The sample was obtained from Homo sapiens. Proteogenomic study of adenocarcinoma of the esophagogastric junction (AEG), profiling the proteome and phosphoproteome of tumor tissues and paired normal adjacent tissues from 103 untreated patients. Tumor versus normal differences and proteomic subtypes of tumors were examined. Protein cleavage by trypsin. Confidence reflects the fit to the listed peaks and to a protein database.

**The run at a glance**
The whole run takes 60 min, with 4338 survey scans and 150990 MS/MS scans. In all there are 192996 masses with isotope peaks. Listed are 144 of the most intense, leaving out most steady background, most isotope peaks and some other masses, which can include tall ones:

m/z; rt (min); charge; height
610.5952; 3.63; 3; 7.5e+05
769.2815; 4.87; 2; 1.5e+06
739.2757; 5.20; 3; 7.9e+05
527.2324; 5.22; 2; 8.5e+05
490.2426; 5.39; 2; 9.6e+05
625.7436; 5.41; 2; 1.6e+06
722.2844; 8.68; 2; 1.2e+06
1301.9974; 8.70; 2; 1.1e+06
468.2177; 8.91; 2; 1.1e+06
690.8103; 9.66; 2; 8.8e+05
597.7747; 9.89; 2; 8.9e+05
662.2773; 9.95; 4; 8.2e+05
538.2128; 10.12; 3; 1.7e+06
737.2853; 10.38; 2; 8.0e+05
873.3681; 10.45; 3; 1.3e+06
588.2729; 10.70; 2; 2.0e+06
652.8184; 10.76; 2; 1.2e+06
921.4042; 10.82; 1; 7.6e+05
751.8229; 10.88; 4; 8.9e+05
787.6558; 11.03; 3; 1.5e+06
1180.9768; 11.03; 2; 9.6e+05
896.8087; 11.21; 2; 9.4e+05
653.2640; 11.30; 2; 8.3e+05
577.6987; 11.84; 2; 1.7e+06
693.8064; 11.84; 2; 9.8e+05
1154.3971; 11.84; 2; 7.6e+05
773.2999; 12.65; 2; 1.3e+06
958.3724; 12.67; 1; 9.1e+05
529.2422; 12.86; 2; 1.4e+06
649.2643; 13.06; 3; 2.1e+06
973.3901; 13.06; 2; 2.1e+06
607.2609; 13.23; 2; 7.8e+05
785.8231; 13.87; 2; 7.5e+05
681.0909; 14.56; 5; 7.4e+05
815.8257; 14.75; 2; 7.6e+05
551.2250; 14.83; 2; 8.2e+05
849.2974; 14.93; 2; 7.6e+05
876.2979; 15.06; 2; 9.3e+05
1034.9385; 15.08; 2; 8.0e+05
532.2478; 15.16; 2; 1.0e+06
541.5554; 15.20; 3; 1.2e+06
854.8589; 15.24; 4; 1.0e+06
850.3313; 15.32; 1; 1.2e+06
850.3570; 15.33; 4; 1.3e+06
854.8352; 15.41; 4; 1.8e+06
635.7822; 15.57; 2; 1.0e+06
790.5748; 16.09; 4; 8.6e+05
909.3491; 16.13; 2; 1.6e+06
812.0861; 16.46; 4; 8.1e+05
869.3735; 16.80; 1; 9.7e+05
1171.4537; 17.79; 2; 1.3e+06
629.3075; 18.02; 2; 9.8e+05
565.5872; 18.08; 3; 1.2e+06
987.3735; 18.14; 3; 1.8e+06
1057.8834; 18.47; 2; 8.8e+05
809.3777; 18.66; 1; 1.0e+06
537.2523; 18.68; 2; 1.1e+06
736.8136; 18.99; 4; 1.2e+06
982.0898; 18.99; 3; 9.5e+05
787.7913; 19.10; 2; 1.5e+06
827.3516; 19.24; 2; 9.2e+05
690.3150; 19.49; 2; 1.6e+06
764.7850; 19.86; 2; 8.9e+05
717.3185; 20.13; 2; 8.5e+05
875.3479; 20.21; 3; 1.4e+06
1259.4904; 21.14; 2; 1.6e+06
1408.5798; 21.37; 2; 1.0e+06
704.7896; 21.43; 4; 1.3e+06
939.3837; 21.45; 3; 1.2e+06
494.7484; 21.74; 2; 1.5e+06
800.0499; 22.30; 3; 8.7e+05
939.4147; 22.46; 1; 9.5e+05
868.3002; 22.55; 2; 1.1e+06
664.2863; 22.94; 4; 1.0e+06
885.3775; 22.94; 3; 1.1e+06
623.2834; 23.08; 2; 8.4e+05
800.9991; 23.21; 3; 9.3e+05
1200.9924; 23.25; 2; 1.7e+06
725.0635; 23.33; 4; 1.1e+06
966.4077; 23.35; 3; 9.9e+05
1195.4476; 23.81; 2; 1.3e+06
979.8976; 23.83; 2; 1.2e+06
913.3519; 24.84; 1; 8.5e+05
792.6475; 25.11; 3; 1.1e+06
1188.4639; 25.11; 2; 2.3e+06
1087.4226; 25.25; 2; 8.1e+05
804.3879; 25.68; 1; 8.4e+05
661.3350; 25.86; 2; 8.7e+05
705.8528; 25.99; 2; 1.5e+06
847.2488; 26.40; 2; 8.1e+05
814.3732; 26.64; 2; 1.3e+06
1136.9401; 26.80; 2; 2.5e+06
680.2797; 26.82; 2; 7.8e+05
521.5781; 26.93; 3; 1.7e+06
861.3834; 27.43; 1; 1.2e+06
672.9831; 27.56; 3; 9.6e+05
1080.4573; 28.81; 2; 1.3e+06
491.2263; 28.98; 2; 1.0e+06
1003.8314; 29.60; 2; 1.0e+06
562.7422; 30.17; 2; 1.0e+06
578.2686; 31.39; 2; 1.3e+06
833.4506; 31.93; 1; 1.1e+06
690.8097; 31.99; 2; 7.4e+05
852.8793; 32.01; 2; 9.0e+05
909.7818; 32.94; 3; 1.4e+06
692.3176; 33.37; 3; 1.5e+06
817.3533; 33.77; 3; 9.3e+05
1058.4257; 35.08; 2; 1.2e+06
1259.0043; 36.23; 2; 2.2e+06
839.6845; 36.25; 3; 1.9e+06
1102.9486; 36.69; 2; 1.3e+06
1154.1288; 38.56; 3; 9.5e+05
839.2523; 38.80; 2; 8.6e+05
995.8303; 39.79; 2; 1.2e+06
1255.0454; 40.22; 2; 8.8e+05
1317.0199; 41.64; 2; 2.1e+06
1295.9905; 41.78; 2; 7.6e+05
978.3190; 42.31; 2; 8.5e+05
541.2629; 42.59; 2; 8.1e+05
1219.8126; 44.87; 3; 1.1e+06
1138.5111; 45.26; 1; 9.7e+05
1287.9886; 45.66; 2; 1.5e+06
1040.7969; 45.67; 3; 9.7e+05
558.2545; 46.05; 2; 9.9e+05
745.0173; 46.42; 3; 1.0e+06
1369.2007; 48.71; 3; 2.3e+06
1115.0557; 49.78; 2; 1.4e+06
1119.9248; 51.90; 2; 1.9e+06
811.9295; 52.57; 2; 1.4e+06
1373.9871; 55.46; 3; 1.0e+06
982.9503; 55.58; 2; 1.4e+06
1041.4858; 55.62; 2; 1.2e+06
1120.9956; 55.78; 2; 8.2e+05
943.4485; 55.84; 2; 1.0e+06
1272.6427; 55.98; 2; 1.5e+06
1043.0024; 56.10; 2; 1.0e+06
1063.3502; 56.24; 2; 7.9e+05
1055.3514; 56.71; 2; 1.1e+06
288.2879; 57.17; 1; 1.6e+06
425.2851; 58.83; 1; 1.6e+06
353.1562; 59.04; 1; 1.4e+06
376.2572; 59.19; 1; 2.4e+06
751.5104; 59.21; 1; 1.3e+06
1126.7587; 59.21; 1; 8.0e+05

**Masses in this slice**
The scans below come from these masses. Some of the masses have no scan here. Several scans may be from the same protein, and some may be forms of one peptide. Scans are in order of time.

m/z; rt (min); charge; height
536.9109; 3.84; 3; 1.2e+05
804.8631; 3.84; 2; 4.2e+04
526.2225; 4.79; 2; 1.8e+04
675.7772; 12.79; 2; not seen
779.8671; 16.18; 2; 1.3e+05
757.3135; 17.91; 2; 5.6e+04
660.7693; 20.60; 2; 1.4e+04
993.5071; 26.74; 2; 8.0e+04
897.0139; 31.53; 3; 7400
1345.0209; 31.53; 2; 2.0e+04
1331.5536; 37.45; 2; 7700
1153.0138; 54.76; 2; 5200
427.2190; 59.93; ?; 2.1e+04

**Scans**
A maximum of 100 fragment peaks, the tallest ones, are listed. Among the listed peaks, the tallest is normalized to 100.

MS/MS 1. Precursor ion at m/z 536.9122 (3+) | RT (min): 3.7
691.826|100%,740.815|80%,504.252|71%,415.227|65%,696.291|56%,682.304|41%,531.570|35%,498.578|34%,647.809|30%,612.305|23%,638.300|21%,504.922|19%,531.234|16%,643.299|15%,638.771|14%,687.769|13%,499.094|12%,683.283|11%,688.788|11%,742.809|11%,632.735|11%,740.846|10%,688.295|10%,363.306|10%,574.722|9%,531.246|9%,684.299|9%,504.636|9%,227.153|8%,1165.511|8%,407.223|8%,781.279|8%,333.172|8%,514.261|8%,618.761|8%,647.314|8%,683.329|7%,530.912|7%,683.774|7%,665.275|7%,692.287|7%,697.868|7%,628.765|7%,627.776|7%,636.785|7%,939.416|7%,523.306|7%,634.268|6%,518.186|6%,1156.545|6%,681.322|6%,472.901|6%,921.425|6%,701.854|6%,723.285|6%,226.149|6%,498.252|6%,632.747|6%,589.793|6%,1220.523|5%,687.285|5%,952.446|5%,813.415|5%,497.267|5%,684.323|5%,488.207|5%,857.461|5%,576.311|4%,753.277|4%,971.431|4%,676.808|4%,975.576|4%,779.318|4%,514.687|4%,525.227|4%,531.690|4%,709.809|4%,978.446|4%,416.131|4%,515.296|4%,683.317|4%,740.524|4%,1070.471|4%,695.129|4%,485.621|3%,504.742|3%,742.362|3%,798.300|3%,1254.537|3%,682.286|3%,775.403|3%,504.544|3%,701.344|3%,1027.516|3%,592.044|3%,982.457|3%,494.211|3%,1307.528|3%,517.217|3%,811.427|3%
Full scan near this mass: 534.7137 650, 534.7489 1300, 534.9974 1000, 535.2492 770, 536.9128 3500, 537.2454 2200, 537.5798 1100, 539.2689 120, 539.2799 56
Suggested sequence: KPEEES[Phospho]PRKDDAK (very high)
From: Nuclear autoantigenic sperm protein (NASP, P49321)
Matched peaks: 333.172 y3+ | 415.227 y7++ | 494.211 y12+++ | 504.252 p-H3PO4+++ | 514.261 y9-H3PO4++ | 517.217 b8++ | 530.912 p-H2O+++ | 531.234 p-NH3+++ | 531.246 p-H2O+++ iso1 | 589.793 b10-H3PO4++ | 612.305 internal PRKDD | 618.761 y10-H2O++ | 627.776 y10++ | 638.771 b10++ | 643.299 y11-H3PO4++ | 682.304 b6-H3PO4+ | 683.283 y11-H2O++ | 683.774 y11-NH3++ | 687.285 b11-H2O++ | 687.769 b11-NH3++ | 691.826 y12-H3PO4++ | 692.287 y11++ | 696.291 b11++ | 723.285 b12-NH3++ | 740.815 y12++ | 811.427 y7-H2O+ | 978.446 y8-H2O+ | 1027.516 y9-H3PO4+ | 1156.545 y10-H3PO4+ | 1254.537 y10+

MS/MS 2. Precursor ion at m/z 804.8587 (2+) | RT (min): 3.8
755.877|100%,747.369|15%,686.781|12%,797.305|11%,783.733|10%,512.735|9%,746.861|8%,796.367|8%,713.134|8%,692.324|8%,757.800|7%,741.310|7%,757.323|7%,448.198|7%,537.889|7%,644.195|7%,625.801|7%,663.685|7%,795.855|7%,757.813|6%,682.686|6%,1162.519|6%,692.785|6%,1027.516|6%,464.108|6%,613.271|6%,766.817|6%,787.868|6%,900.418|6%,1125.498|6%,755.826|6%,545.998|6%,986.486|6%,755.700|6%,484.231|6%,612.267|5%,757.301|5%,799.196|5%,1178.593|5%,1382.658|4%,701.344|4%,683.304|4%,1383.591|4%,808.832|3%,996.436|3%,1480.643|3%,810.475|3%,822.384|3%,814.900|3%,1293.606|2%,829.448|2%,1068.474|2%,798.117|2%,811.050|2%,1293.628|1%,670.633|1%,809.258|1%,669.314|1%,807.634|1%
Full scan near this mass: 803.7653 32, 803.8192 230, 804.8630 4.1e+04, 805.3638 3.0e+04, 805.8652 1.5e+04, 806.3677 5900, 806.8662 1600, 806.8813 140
Suggested sequence: KPEEES[Phospho]PRKDDAK (very high)
From: Nuclear autoantigenic sperm protein (NASP, P49321)
Matched peaks: 448.198 y4+ | 484.231 b4+ | 613.271 b5+ | 755.877 p-H3PO4++ | 795.855 p-H2O++ | 796.367 p-NH3++ | 829.448 y7+ | 996.436 y8+ | 1027.516 y9-H3PO4+ | 1125.498 y9+ | 1178.593 b10-H3PO4+ | 1293.606 b11-H3PO4+ | 1382.658 y12-H3PO4+ | 1383.591 y11+ | 1480.643 y12+

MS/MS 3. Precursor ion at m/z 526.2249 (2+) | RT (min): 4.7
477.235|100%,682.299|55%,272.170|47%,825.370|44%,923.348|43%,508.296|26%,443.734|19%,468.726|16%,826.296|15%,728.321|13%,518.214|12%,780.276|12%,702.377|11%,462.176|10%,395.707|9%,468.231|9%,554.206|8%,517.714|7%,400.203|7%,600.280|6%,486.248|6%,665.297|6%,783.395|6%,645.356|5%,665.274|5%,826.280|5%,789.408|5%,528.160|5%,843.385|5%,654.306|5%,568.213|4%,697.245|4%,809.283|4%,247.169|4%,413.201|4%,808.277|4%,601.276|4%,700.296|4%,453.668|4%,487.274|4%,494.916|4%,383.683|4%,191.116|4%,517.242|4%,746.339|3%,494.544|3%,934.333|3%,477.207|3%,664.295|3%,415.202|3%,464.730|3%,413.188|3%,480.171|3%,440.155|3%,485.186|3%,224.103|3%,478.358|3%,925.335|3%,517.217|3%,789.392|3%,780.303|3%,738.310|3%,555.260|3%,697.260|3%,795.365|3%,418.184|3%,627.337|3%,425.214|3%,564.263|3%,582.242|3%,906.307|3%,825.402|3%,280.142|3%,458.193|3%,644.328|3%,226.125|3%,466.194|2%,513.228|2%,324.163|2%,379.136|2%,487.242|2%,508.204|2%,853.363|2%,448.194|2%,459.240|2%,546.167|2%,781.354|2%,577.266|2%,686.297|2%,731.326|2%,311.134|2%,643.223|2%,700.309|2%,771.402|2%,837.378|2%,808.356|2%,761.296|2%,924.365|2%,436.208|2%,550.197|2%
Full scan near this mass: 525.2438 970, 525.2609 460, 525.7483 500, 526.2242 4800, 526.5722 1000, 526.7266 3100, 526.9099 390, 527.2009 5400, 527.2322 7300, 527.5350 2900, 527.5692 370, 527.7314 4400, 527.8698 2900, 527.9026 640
Suggested sequence: KPEEES[Phospho]PR (very high)
From: Nuclear autoantigenic sperm protein (NASP, P49321)
Matched peaks: 272.170 y2+ | 413.188 y7-H3PO4++ | 453.668 y7-NH3++ | 462.176 y7++ | 477.235 p-H3PO4++ | 485.186 internal PEEE | 517.217 p-H2O++ | 517.714 p-NH3++ | 550.197 y4-H2O+ | 568.213 y4+ | 682.299 b6-H3PO4+ | 697.260 y5+ | 728.321 y6-H3PO4+ | 780.276 b6+ | 808.277 y6-H2O+ | 809.283 y6-NH3+ | 825.370 y7-H3PO4+ | 826.296 y6+ | 906.307 y7-NH3+ | 923.348 y7+

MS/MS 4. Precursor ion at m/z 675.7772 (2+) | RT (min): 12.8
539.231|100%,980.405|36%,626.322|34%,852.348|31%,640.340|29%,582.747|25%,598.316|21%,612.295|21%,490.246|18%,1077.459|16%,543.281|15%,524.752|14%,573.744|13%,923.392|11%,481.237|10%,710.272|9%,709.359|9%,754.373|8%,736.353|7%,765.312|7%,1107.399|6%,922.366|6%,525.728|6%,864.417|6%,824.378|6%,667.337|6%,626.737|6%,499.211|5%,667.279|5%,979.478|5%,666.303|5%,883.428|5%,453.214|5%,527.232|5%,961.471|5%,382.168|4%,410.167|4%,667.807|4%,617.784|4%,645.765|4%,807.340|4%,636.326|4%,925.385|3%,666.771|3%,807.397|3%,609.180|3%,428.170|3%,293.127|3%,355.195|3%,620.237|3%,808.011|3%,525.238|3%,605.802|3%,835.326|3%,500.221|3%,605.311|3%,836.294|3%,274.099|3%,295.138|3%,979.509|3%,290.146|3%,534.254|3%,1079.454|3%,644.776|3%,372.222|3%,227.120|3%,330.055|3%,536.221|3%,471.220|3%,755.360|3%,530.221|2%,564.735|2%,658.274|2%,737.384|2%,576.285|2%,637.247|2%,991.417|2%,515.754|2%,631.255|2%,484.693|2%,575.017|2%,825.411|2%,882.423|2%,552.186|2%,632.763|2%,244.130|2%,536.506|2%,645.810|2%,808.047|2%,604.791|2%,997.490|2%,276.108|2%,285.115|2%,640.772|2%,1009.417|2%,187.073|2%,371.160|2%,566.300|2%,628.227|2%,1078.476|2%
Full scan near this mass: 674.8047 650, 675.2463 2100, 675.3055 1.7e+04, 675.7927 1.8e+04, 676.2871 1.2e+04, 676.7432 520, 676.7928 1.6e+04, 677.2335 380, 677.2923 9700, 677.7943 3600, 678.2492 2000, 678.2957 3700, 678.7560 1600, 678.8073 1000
Suggested sequence: ADSPGASS[Phospho]PEQPK (very high)
From: ETS-related transcription factor Elf-1 (ELF1, P32519)
Matched peaks: 187.073 b2+ | 274.099 b3+ | 355.195 y3-NH3+ | 371.160 b4+ | 372.222 y3+ | 410.167 b5-H2O+ | 428.170 b5+ | 471.220 a6+ | 490.246 y10-H3PO4++ | 499.211 b6+ | 530.221 y10-H2O++ | 539.231 y10++ | 573.744 y11-H2O++ | 582.747 y11++ | 598.316 y5+ | 631.255 y12-H2O++ | 666.771 p-H2O++ | 667.279 p-H2O++ iso1 | 667.337 y6-H3PO4+ | 754.373 y7-H3PO4+ | 765.312 y6+ | 825.411 y8-H3PO4+ | 835.326 y7-NH3+ | 852.348 y7+ | 882.423 y9-H3PO4+ | 923.392 y8+ | 979.478 y10-H3PO4+ | 980.405 y9+ | 1009.417 b11-H3PO4+ | 1077.459 y10+ | 1107.399 b11+

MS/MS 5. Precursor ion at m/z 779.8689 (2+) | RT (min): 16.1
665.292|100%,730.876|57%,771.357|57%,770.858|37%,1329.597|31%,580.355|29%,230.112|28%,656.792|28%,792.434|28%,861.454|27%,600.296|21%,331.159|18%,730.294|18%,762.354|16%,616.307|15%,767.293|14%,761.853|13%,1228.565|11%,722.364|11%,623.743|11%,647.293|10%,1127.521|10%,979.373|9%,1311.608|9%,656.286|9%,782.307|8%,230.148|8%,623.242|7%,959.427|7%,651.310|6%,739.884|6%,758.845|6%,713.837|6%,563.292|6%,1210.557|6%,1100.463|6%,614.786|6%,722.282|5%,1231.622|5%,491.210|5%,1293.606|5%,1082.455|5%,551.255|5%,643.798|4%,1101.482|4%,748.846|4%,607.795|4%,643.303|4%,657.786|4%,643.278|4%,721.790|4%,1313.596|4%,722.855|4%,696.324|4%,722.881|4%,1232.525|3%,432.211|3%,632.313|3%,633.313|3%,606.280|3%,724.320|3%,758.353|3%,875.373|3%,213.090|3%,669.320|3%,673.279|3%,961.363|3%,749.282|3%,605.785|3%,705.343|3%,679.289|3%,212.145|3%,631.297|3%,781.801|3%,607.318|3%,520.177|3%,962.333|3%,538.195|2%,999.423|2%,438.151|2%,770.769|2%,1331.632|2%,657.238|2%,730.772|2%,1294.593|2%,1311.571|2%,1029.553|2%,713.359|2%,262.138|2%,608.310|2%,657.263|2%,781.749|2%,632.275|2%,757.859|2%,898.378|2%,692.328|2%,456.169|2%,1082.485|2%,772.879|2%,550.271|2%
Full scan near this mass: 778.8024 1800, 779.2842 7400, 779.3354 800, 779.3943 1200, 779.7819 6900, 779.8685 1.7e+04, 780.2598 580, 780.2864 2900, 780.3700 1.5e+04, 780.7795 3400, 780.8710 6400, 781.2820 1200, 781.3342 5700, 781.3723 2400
Suggested sequence: TKPPRPDS[Phospho]PATTPN (very high)
From: ETS-related transcription factor Elf-1 (ELF1, P32519)
Matched peaks: 230.112 y2+ | 230.148 b2+ | 331.159 y3+ | 432.211 y4+ | 563.292 internal PPRPD | 580.355 b5+ | 600.296 y6+ | 605.785 b11-H2O++ | 614.786 b11++ | 616.307 y12-H3PO4++ | 656.286 y12-H2O++ | 656.792 b12-NH3++ | 665.292 y12++ | 669.320 y7-H3PO4+ | 713.837 b13++ | 730.876 p-H3PO4++ | 749.282 y7-H2O+ | 767.293 y7+ | 770.858 p-H2O++ | 771.357 p-NH3++ | 792.434 b7+ | 861.454 b8-H3PO4+ | 959.427 b8+ | 961.363 y9-H2O+ | 979.373 y9+ | 1127.521 b10+ | 1210.557 b11-H2O+ | 1228.565 b11+ | 1232.525 y11+ | 1311.571 y12-H2O+ | 1311.608 b12-H2O+

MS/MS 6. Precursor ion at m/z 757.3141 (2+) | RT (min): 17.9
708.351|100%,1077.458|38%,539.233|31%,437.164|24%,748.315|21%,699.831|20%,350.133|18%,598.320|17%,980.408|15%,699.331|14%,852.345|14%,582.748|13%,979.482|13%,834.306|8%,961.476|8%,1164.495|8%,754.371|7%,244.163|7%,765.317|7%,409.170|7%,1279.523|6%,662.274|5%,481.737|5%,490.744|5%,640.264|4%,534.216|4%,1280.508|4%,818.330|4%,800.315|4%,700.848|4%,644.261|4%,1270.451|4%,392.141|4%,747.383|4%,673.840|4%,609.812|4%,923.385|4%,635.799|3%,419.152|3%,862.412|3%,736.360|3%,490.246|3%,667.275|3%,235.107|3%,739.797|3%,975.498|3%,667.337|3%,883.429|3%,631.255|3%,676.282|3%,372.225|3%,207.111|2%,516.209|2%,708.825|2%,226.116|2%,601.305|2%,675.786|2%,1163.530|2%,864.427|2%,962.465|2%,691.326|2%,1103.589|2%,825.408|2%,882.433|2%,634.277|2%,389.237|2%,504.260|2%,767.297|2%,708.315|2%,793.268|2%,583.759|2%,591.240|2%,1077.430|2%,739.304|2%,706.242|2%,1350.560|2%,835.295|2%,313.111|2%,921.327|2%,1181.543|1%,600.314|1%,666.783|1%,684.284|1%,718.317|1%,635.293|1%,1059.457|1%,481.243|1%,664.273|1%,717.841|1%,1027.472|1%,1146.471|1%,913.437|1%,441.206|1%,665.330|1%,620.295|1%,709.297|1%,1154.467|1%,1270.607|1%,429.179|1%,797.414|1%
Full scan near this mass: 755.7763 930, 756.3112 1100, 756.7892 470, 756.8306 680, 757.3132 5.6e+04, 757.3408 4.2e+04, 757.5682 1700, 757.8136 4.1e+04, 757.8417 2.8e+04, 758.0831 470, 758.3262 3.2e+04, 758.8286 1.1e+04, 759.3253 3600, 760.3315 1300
Compared with scan 4, this peptide measures about 163.07 Da heavier. The peaks in common include that scan's y5+, y6+, y7+, y8+, y9+, y10+, y10++ and y11++. Moved by the same mass: scan 4's b3+ to 437.164 (b4+ here), b5+ to 591.240 (b6+ here), b6+ to 662.274 (b7+ here), b11+ to 1270.451 (b12+ here).
Suggested sequence: YADSPGASS[Phospho]PEQPK (very high)
From: ETS-related transcription factor Elf-1 (ELF1, P32519)
Matched peaks: 207.111 a2+ | 235.107 b2+ | 244.163 y2+ | 350.133 b3+ | 372.225 y3+ | 409.170 a4+ | 419.152 b4-H2O+ | 437.164 b4+ | 490.246 y10-H3PO4++ | 516.209 b5-H2O+ | 534.216 b5+ | 539.233 y10++ | 582.748 y11++ | 591.240 b6+ | 598.320 y5+ | 631.255 y12-H2O++ | 640.264 y12++ | 644.261 b7-H2O+ | 662.274 b7+ | 666.783 y13-H2O++ | 667.275 y13-NH3++ | 667.337 y6-H3PO4+ | 675.786 y13++ | 676.282 y13++ iso1 | 708.315 p-H3PO4++ | 748.315 p-H2O++ | 754.371 y7-H3PO4+ | 765.317 y6+ | 818.330 b9-H3PO4+ | 825.408 y8-H3PO4+ | 852.345 y7+ | 882.433 y9-H3PO4+ | 923.385 y8+ | 979.482 y10-H3PO4+ | 980.408 y9+ | 1059.457 y10-H2O+ | 1077.458 y10+ | 1146.471 y11-H2O+ | 1164.495 y11+ | 1181.543 y12-H3PO4+ | 1270.451 b12+ | 1279.523 y12+ | 1350.560 y13+

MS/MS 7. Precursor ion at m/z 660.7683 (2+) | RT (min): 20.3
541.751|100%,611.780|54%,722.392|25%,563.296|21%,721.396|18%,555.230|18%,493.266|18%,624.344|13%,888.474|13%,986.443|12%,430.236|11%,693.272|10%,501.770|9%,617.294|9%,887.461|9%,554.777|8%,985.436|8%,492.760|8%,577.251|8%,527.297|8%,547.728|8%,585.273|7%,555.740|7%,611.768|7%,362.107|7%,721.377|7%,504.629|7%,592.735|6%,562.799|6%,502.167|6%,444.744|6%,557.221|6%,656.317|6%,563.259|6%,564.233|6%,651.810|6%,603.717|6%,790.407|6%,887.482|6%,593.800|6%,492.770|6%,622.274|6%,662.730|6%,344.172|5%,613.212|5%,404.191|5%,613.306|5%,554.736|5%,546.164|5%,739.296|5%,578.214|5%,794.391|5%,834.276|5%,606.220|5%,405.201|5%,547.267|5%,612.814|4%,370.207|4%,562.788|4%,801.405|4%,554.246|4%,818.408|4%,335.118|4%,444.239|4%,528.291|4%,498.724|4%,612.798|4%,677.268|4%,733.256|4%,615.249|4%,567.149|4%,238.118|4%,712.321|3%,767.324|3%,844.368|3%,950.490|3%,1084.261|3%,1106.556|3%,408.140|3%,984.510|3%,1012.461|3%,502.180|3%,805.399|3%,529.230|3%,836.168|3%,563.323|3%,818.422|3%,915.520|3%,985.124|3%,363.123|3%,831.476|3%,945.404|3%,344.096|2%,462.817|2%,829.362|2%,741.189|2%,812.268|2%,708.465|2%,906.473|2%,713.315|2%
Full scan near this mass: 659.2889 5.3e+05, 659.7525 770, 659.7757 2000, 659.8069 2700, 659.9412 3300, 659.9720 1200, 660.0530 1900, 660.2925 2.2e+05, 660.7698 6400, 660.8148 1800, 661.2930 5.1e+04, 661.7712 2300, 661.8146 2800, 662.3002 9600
Suggested sequence: S[Phospho]APPS[Phospho]PPPPGTR (very high)
From: G-protein-signaling modulator 3 (GPSM3, Q9Y4H4)
Matched peaks: 238.118 b3-H3PO4+ | 344.096 internal PPS[Phospho]-H2O | 362.107 internal PPS[Phospho] | 430.236 y4+ | 444.239 y9-H3PO4++ | 492.770 y10-H3PO4++ | 502.167 b5-H3PO4+ | 527.297 y5+ | 528.291 y11-H3PO4++ | 541.751 y10++ | 611.780 p-H3PO4++ | 624.344 y6+ | 721.396 y7+ | 790.407 y8-H3PO4+ | 887.482 y9-H3PO4+ | 984.510 y10-H3PO4+ | 985.436 y9+

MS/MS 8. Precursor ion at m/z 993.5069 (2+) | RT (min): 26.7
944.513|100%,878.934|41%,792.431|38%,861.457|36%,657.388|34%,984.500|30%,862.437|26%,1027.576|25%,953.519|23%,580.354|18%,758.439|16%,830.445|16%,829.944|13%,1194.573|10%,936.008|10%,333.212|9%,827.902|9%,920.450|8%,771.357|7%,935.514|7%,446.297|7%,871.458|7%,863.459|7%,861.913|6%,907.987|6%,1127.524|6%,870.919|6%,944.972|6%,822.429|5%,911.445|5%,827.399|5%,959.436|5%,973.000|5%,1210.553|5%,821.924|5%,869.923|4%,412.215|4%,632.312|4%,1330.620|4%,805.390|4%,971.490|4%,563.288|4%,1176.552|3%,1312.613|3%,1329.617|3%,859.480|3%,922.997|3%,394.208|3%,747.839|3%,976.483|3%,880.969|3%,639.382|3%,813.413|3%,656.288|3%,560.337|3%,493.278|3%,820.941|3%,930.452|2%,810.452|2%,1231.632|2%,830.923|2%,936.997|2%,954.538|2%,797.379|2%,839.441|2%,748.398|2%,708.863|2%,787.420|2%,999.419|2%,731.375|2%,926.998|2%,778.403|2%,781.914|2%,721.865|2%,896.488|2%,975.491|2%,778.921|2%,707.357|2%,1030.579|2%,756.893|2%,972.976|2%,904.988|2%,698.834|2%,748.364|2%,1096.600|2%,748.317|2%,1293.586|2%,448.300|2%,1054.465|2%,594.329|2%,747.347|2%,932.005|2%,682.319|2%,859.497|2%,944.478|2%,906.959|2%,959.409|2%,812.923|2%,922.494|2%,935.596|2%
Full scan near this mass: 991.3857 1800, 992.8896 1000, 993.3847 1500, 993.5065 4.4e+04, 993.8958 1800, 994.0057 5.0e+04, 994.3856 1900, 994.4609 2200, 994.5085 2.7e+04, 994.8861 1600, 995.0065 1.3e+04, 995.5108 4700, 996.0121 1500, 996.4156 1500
Relative to scan 5, the neutral mass is about 427.28 Da heavier. Shared peaks include scan 5's b5+, b7+, b8+ and b10+. Moved by the same mass: that scan's y2+ to 657.388 (y6+ here), y3+ to 758.439 (y7+ here), y4+ to 859.497 (y8+ here), y6+ to 1027.576 (y10+ here), y7+ to 1194.573 (y11+ here).
Suggested sequence: TKPPRPDS[Phospho]PATTPNISVK (very high)
From: ETS-related transcription factor Elf-1 (ELF1, P32519)
Matched peaks: 333.212 y3+ | 412.215 internal PNIS | 446.297 y4+ | 560.337 y5+ | 563.288 internal PPRPD | 580.354 b5+ | 639.382 y6-H2O+ | 657.388 y6+ | 721.865 b14-H3PO4++ | 758.439 y7+ | 792.431 b7+ | 821.924 b16-H3PO4++ | 822.429 b16-H3PO4++ iso1 | 827.399 b15++ | 827.902 b15++ iso1 | 829.944 y16-H3PO4++ | 830.445 y16-H3PO4++ iso1 | 859.497 y8+ | 861.457 b8-H3PO4+ | 861.913 b16-H2O++ | 869.923 y16-H2O++ | 870.919 b16++ | 871.458 b17-H3PO4++ | 878.934 y16++ | 911.445 b17-H2O++ | 920.450 b17++ | 944.513 p-H3PO4++ | 959.436 b8+ | 984.500 p-H2O++ | 1027.576 y10+ | 1096.600 y11-H3PO4+ | 1127.524 b10+ | 1176.552 y11-H2O+ | 1194.573 y11+ | 1210.553 b11-H2O+ | 1231.632 b12-H3PO4+ | 1329.617 b12+ | 1330.620 b12+ iso1

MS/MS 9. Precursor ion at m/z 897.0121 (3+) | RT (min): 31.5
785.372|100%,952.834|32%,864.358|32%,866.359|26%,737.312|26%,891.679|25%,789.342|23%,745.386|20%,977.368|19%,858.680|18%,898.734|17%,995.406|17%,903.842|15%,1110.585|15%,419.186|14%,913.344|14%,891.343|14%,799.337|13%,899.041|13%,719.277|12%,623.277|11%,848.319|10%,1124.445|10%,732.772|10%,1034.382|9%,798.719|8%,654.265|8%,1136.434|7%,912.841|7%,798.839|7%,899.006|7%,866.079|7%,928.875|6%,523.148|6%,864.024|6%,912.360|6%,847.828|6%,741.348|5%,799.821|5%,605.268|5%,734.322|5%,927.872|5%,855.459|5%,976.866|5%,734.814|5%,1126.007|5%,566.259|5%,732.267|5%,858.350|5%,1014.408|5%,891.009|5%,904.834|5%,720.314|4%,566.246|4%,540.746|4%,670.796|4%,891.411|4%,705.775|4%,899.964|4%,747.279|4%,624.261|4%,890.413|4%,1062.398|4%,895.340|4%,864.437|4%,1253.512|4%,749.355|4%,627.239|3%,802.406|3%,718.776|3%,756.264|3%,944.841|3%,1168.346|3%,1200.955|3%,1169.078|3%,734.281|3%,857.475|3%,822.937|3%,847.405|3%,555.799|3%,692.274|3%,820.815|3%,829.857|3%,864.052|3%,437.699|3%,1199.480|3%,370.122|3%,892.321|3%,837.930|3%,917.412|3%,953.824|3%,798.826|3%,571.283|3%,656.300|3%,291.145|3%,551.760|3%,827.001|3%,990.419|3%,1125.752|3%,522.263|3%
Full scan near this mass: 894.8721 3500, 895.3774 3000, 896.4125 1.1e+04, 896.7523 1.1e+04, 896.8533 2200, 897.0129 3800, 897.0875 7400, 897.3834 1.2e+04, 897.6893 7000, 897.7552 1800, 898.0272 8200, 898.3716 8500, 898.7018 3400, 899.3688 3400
Suggested sequence: IDRGEDVPS[Phospho]EEEEEEENGFEDR (very high)
From: RNA-binding protein NOB1 (NOB1, Q9ULX3)
Matched peaks: 419.186 y3+ | 540.746 b10-H3PO4++ | 566.259 y4+ | 571.283 b5+ | 605.268 y5-H2O+ | 623.277 y5+ | 627.239 y10++ | 654.265 b11++ | 718.776 b12++ | 734.322 b13-H3PO4++ | 737.312 y6+ | 747.279 y12-H2O++ | 785.372 b7+ | 798.839 b14-H3PO4++ | 799.337 b14-H3PO4++ iso1 | 820.815 y13++ | 847.828 b14++ | 864.358 p-H3PO4+++ | 864.437 b8-H2O+ | 866.359 y7+ | 891.009 p-H2O+++ | 891.343 p-NH3+++ | 891.679 p-NH3+++ iso1 | 903.842 b15-NH3++ | 912.360 b15++ | 927.872 b16-H3PO4++ | 952.834 y15++ | 976.866 b16++ | 995.406 y8+ | 1062.398 b18++ | 1124.445 y9+ | 1253.512 y10+

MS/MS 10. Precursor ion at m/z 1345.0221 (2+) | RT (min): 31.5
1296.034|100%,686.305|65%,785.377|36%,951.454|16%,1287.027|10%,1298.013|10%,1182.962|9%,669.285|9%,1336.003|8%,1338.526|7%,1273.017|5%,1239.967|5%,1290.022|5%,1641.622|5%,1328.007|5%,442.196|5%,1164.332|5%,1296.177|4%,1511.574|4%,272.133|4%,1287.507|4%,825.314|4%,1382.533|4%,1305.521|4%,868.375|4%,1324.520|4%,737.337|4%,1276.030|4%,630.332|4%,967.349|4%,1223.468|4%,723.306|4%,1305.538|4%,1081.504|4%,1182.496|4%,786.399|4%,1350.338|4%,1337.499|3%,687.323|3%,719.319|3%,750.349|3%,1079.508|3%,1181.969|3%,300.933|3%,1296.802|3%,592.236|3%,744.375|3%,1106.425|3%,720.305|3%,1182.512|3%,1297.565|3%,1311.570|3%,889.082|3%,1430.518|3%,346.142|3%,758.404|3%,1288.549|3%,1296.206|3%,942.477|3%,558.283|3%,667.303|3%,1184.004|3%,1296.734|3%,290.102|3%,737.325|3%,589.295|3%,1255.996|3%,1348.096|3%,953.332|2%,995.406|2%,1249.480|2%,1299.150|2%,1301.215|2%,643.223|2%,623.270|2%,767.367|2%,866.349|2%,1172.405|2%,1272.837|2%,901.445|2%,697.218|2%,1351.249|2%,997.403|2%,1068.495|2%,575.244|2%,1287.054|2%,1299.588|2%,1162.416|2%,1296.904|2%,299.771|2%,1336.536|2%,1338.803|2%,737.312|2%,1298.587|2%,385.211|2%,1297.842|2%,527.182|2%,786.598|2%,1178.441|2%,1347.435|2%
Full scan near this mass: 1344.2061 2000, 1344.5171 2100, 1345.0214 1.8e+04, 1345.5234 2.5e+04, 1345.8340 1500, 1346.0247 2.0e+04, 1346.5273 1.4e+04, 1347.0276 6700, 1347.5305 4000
The same neutral mass as scan 9, in a different charge state and at about the same time. Shared peaks include that scan's b7+, y5+, y6+, y7+ and y8+.
Suggested sequence: IDRGEDVPS[Phospho]EEEEEEENGFEDR (high)
From: RNA-binding protein NOB1 (NOB1, Q9ULX3)
Matched peaks: 272.133 y2-H2O+ | 623.270 y5+ | 669.285 b6-NH3+ | 686.305 b6+ | 719.319 y6-H2O+ | 720.305 y6-NH3+ | 737.325 y6+ | 767.367 b7-H2O+ | 785.377 b7+ | 866.349 y7+ | 951.454 b9-H3PO4+ | 995.406 y8+ | 1106.425 y9-H2O+ | 1181.969 y20-H3PO4++ | 1249.480 b21-NH3++ | 1296.034 p-H3PO4++ | 1336.003 p-H2O++ | 1336.536 p-NH3++ | 1382.533 y11+ | 1511.574 y12+

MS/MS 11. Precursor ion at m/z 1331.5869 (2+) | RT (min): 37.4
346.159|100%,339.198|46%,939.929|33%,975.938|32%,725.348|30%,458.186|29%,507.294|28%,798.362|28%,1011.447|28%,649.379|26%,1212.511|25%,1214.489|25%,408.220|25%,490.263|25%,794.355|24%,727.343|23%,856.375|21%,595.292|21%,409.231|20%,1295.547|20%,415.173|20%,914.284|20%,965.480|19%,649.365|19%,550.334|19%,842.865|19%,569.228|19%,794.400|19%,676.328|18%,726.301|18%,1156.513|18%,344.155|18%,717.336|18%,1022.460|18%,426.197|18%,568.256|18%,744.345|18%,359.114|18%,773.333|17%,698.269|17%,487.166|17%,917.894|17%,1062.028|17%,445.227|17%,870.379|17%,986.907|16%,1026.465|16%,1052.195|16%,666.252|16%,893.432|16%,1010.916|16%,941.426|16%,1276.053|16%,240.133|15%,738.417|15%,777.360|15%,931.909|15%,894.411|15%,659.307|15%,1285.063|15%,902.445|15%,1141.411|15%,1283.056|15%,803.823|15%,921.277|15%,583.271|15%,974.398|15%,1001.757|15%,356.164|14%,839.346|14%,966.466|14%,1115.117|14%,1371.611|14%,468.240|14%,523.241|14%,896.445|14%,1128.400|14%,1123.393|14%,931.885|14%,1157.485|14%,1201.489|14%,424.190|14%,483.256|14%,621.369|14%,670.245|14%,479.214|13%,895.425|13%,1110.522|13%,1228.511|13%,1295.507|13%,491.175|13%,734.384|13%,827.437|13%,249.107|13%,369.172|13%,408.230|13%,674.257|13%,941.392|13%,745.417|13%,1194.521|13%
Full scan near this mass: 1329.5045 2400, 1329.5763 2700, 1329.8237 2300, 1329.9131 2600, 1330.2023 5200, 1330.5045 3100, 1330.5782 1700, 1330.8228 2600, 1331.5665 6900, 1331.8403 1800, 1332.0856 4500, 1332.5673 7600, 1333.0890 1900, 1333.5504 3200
Suggested sequence: VAPAPAAADAEVEQTDAES[Phospho]KDAVPTE (low); else VAPAPAAADAEVEQT[Phospho]DAESKDAVPTE (very low)
From: A-kinase anchor protein 8 (AKAP8, O43823), if the peptide is right
Matched peaks, assuming the first: 249.107 y2+ | 339.198 b4+ | 346.159 y3+ | 445.227 y4+ | 507.294 b6+ | 621.369 a8+ | 649.365 b8+ | 941.392 y17-NH3++

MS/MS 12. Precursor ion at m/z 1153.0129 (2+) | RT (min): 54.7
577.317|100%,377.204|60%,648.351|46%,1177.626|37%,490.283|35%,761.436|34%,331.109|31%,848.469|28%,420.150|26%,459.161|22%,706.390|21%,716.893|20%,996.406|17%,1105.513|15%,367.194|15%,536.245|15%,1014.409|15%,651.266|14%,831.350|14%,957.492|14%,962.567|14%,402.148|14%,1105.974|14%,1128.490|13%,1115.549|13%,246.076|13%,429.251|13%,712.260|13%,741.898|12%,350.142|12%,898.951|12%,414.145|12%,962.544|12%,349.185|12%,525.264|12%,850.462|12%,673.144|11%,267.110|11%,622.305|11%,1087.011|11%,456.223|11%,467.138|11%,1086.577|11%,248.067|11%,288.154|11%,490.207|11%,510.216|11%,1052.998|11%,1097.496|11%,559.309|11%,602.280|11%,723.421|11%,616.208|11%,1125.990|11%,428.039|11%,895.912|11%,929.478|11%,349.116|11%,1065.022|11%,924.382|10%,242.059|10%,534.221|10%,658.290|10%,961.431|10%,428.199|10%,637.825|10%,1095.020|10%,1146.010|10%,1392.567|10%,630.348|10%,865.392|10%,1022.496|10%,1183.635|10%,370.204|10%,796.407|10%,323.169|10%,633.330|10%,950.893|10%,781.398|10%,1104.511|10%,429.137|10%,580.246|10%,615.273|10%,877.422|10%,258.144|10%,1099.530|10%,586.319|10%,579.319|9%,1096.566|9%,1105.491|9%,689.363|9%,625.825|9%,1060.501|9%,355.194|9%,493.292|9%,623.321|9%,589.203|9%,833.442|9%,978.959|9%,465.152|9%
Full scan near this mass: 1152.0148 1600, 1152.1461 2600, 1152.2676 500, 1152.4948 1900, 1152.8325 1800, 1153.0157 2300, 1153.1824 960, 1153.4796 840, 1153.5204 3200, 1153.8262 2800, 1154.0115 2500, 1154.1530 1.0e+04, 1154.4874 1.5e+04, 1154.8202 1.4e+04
Suggested sequence: C[Carbamidomethyl]STAGSS[Phospho]PNSVSELSLASLTEK (moderate); else C[Carbamidomethyl]STAGSSPNS[Phospho]VSELSLASLTEK (very low); else C[Carbamidomethyl]STAGS[Phospho]SPNSVSELSLASLTEK (very low)
From: Cytospin-B (SPECC1, Q5M775)
Matched peaks, assuming the first: 248.067 b2+ | 258.144 y2-H2O+ | 331.109 b3-H2O+ | 349.116 b3+ | 377.204 y3+ | 402.148 b4-H2O+ | 420.150 b4+ | 459.161 b5-H2O+ | 490.283 y4+ | 559.309 y5-H2O+ | 577.317 y5+ | 630.348 y6-H2O+ | 648.351 y6+ | 761.436 y7+ | 848.469 y8+ | 978.959 y19++ | 1177.626 y11+

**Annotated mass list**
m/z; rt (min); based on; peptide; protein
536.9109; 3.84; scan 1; KPEEES[Phospho]PRKDDAK; NASP
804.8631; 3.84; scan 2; KPEEES[Phospho]PRKDDAK; NASP
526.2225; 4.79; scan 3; KPEEES[Phospho]PR; NASP
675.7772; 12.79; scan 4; ADSPGASS[Phospho]PEQPK; ELF1
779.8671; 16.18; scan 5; TKPPRPDS[Phospho]PATTPN; ELF1
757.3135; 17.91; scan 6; YADSPGASS[Phospho]PEQPK; ELF1
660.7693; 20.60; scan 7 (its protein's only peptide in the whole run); S[Phospho]APPS[Phospho]PPPPGTR; GPSM3 (rests on one peptide)
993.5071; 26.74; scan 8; TKPPRPDS[Phospho]PATTPNISVK; ELF1
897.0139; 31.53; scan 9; IDRGEDVPS[Phospho]EEEEEEENGFEDR; NOB1
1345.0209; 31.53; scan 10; IDRGEDVPS[Phospho]EEEEEEENGFEDR; NOB1
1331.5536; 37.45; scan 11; VAPAPAAADAEVEQTDAES[Phospho]KDAVPTE (uncertain); AKAP8, if the peptide is right
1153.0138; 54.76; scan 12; C[Carbamidomethyl]STAGSS[Phospho]PNSVSELSLASLTEK (site uncertain); SPECC1
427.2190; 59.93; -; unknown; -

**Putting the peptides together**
- Scans 1, 2 and 3: 2 peptides of Nuclear autoantigenic sperm protein (NASP, P49321). These scans cover residues 721-733 of its 788 residues.
- Scans 4, 5, 6 and 8: 4 peptides of ETS-related transcription factor Elf-1 (ELF1, P32519). These scans cover residues 160-173 and 180-197 of its 619 residues.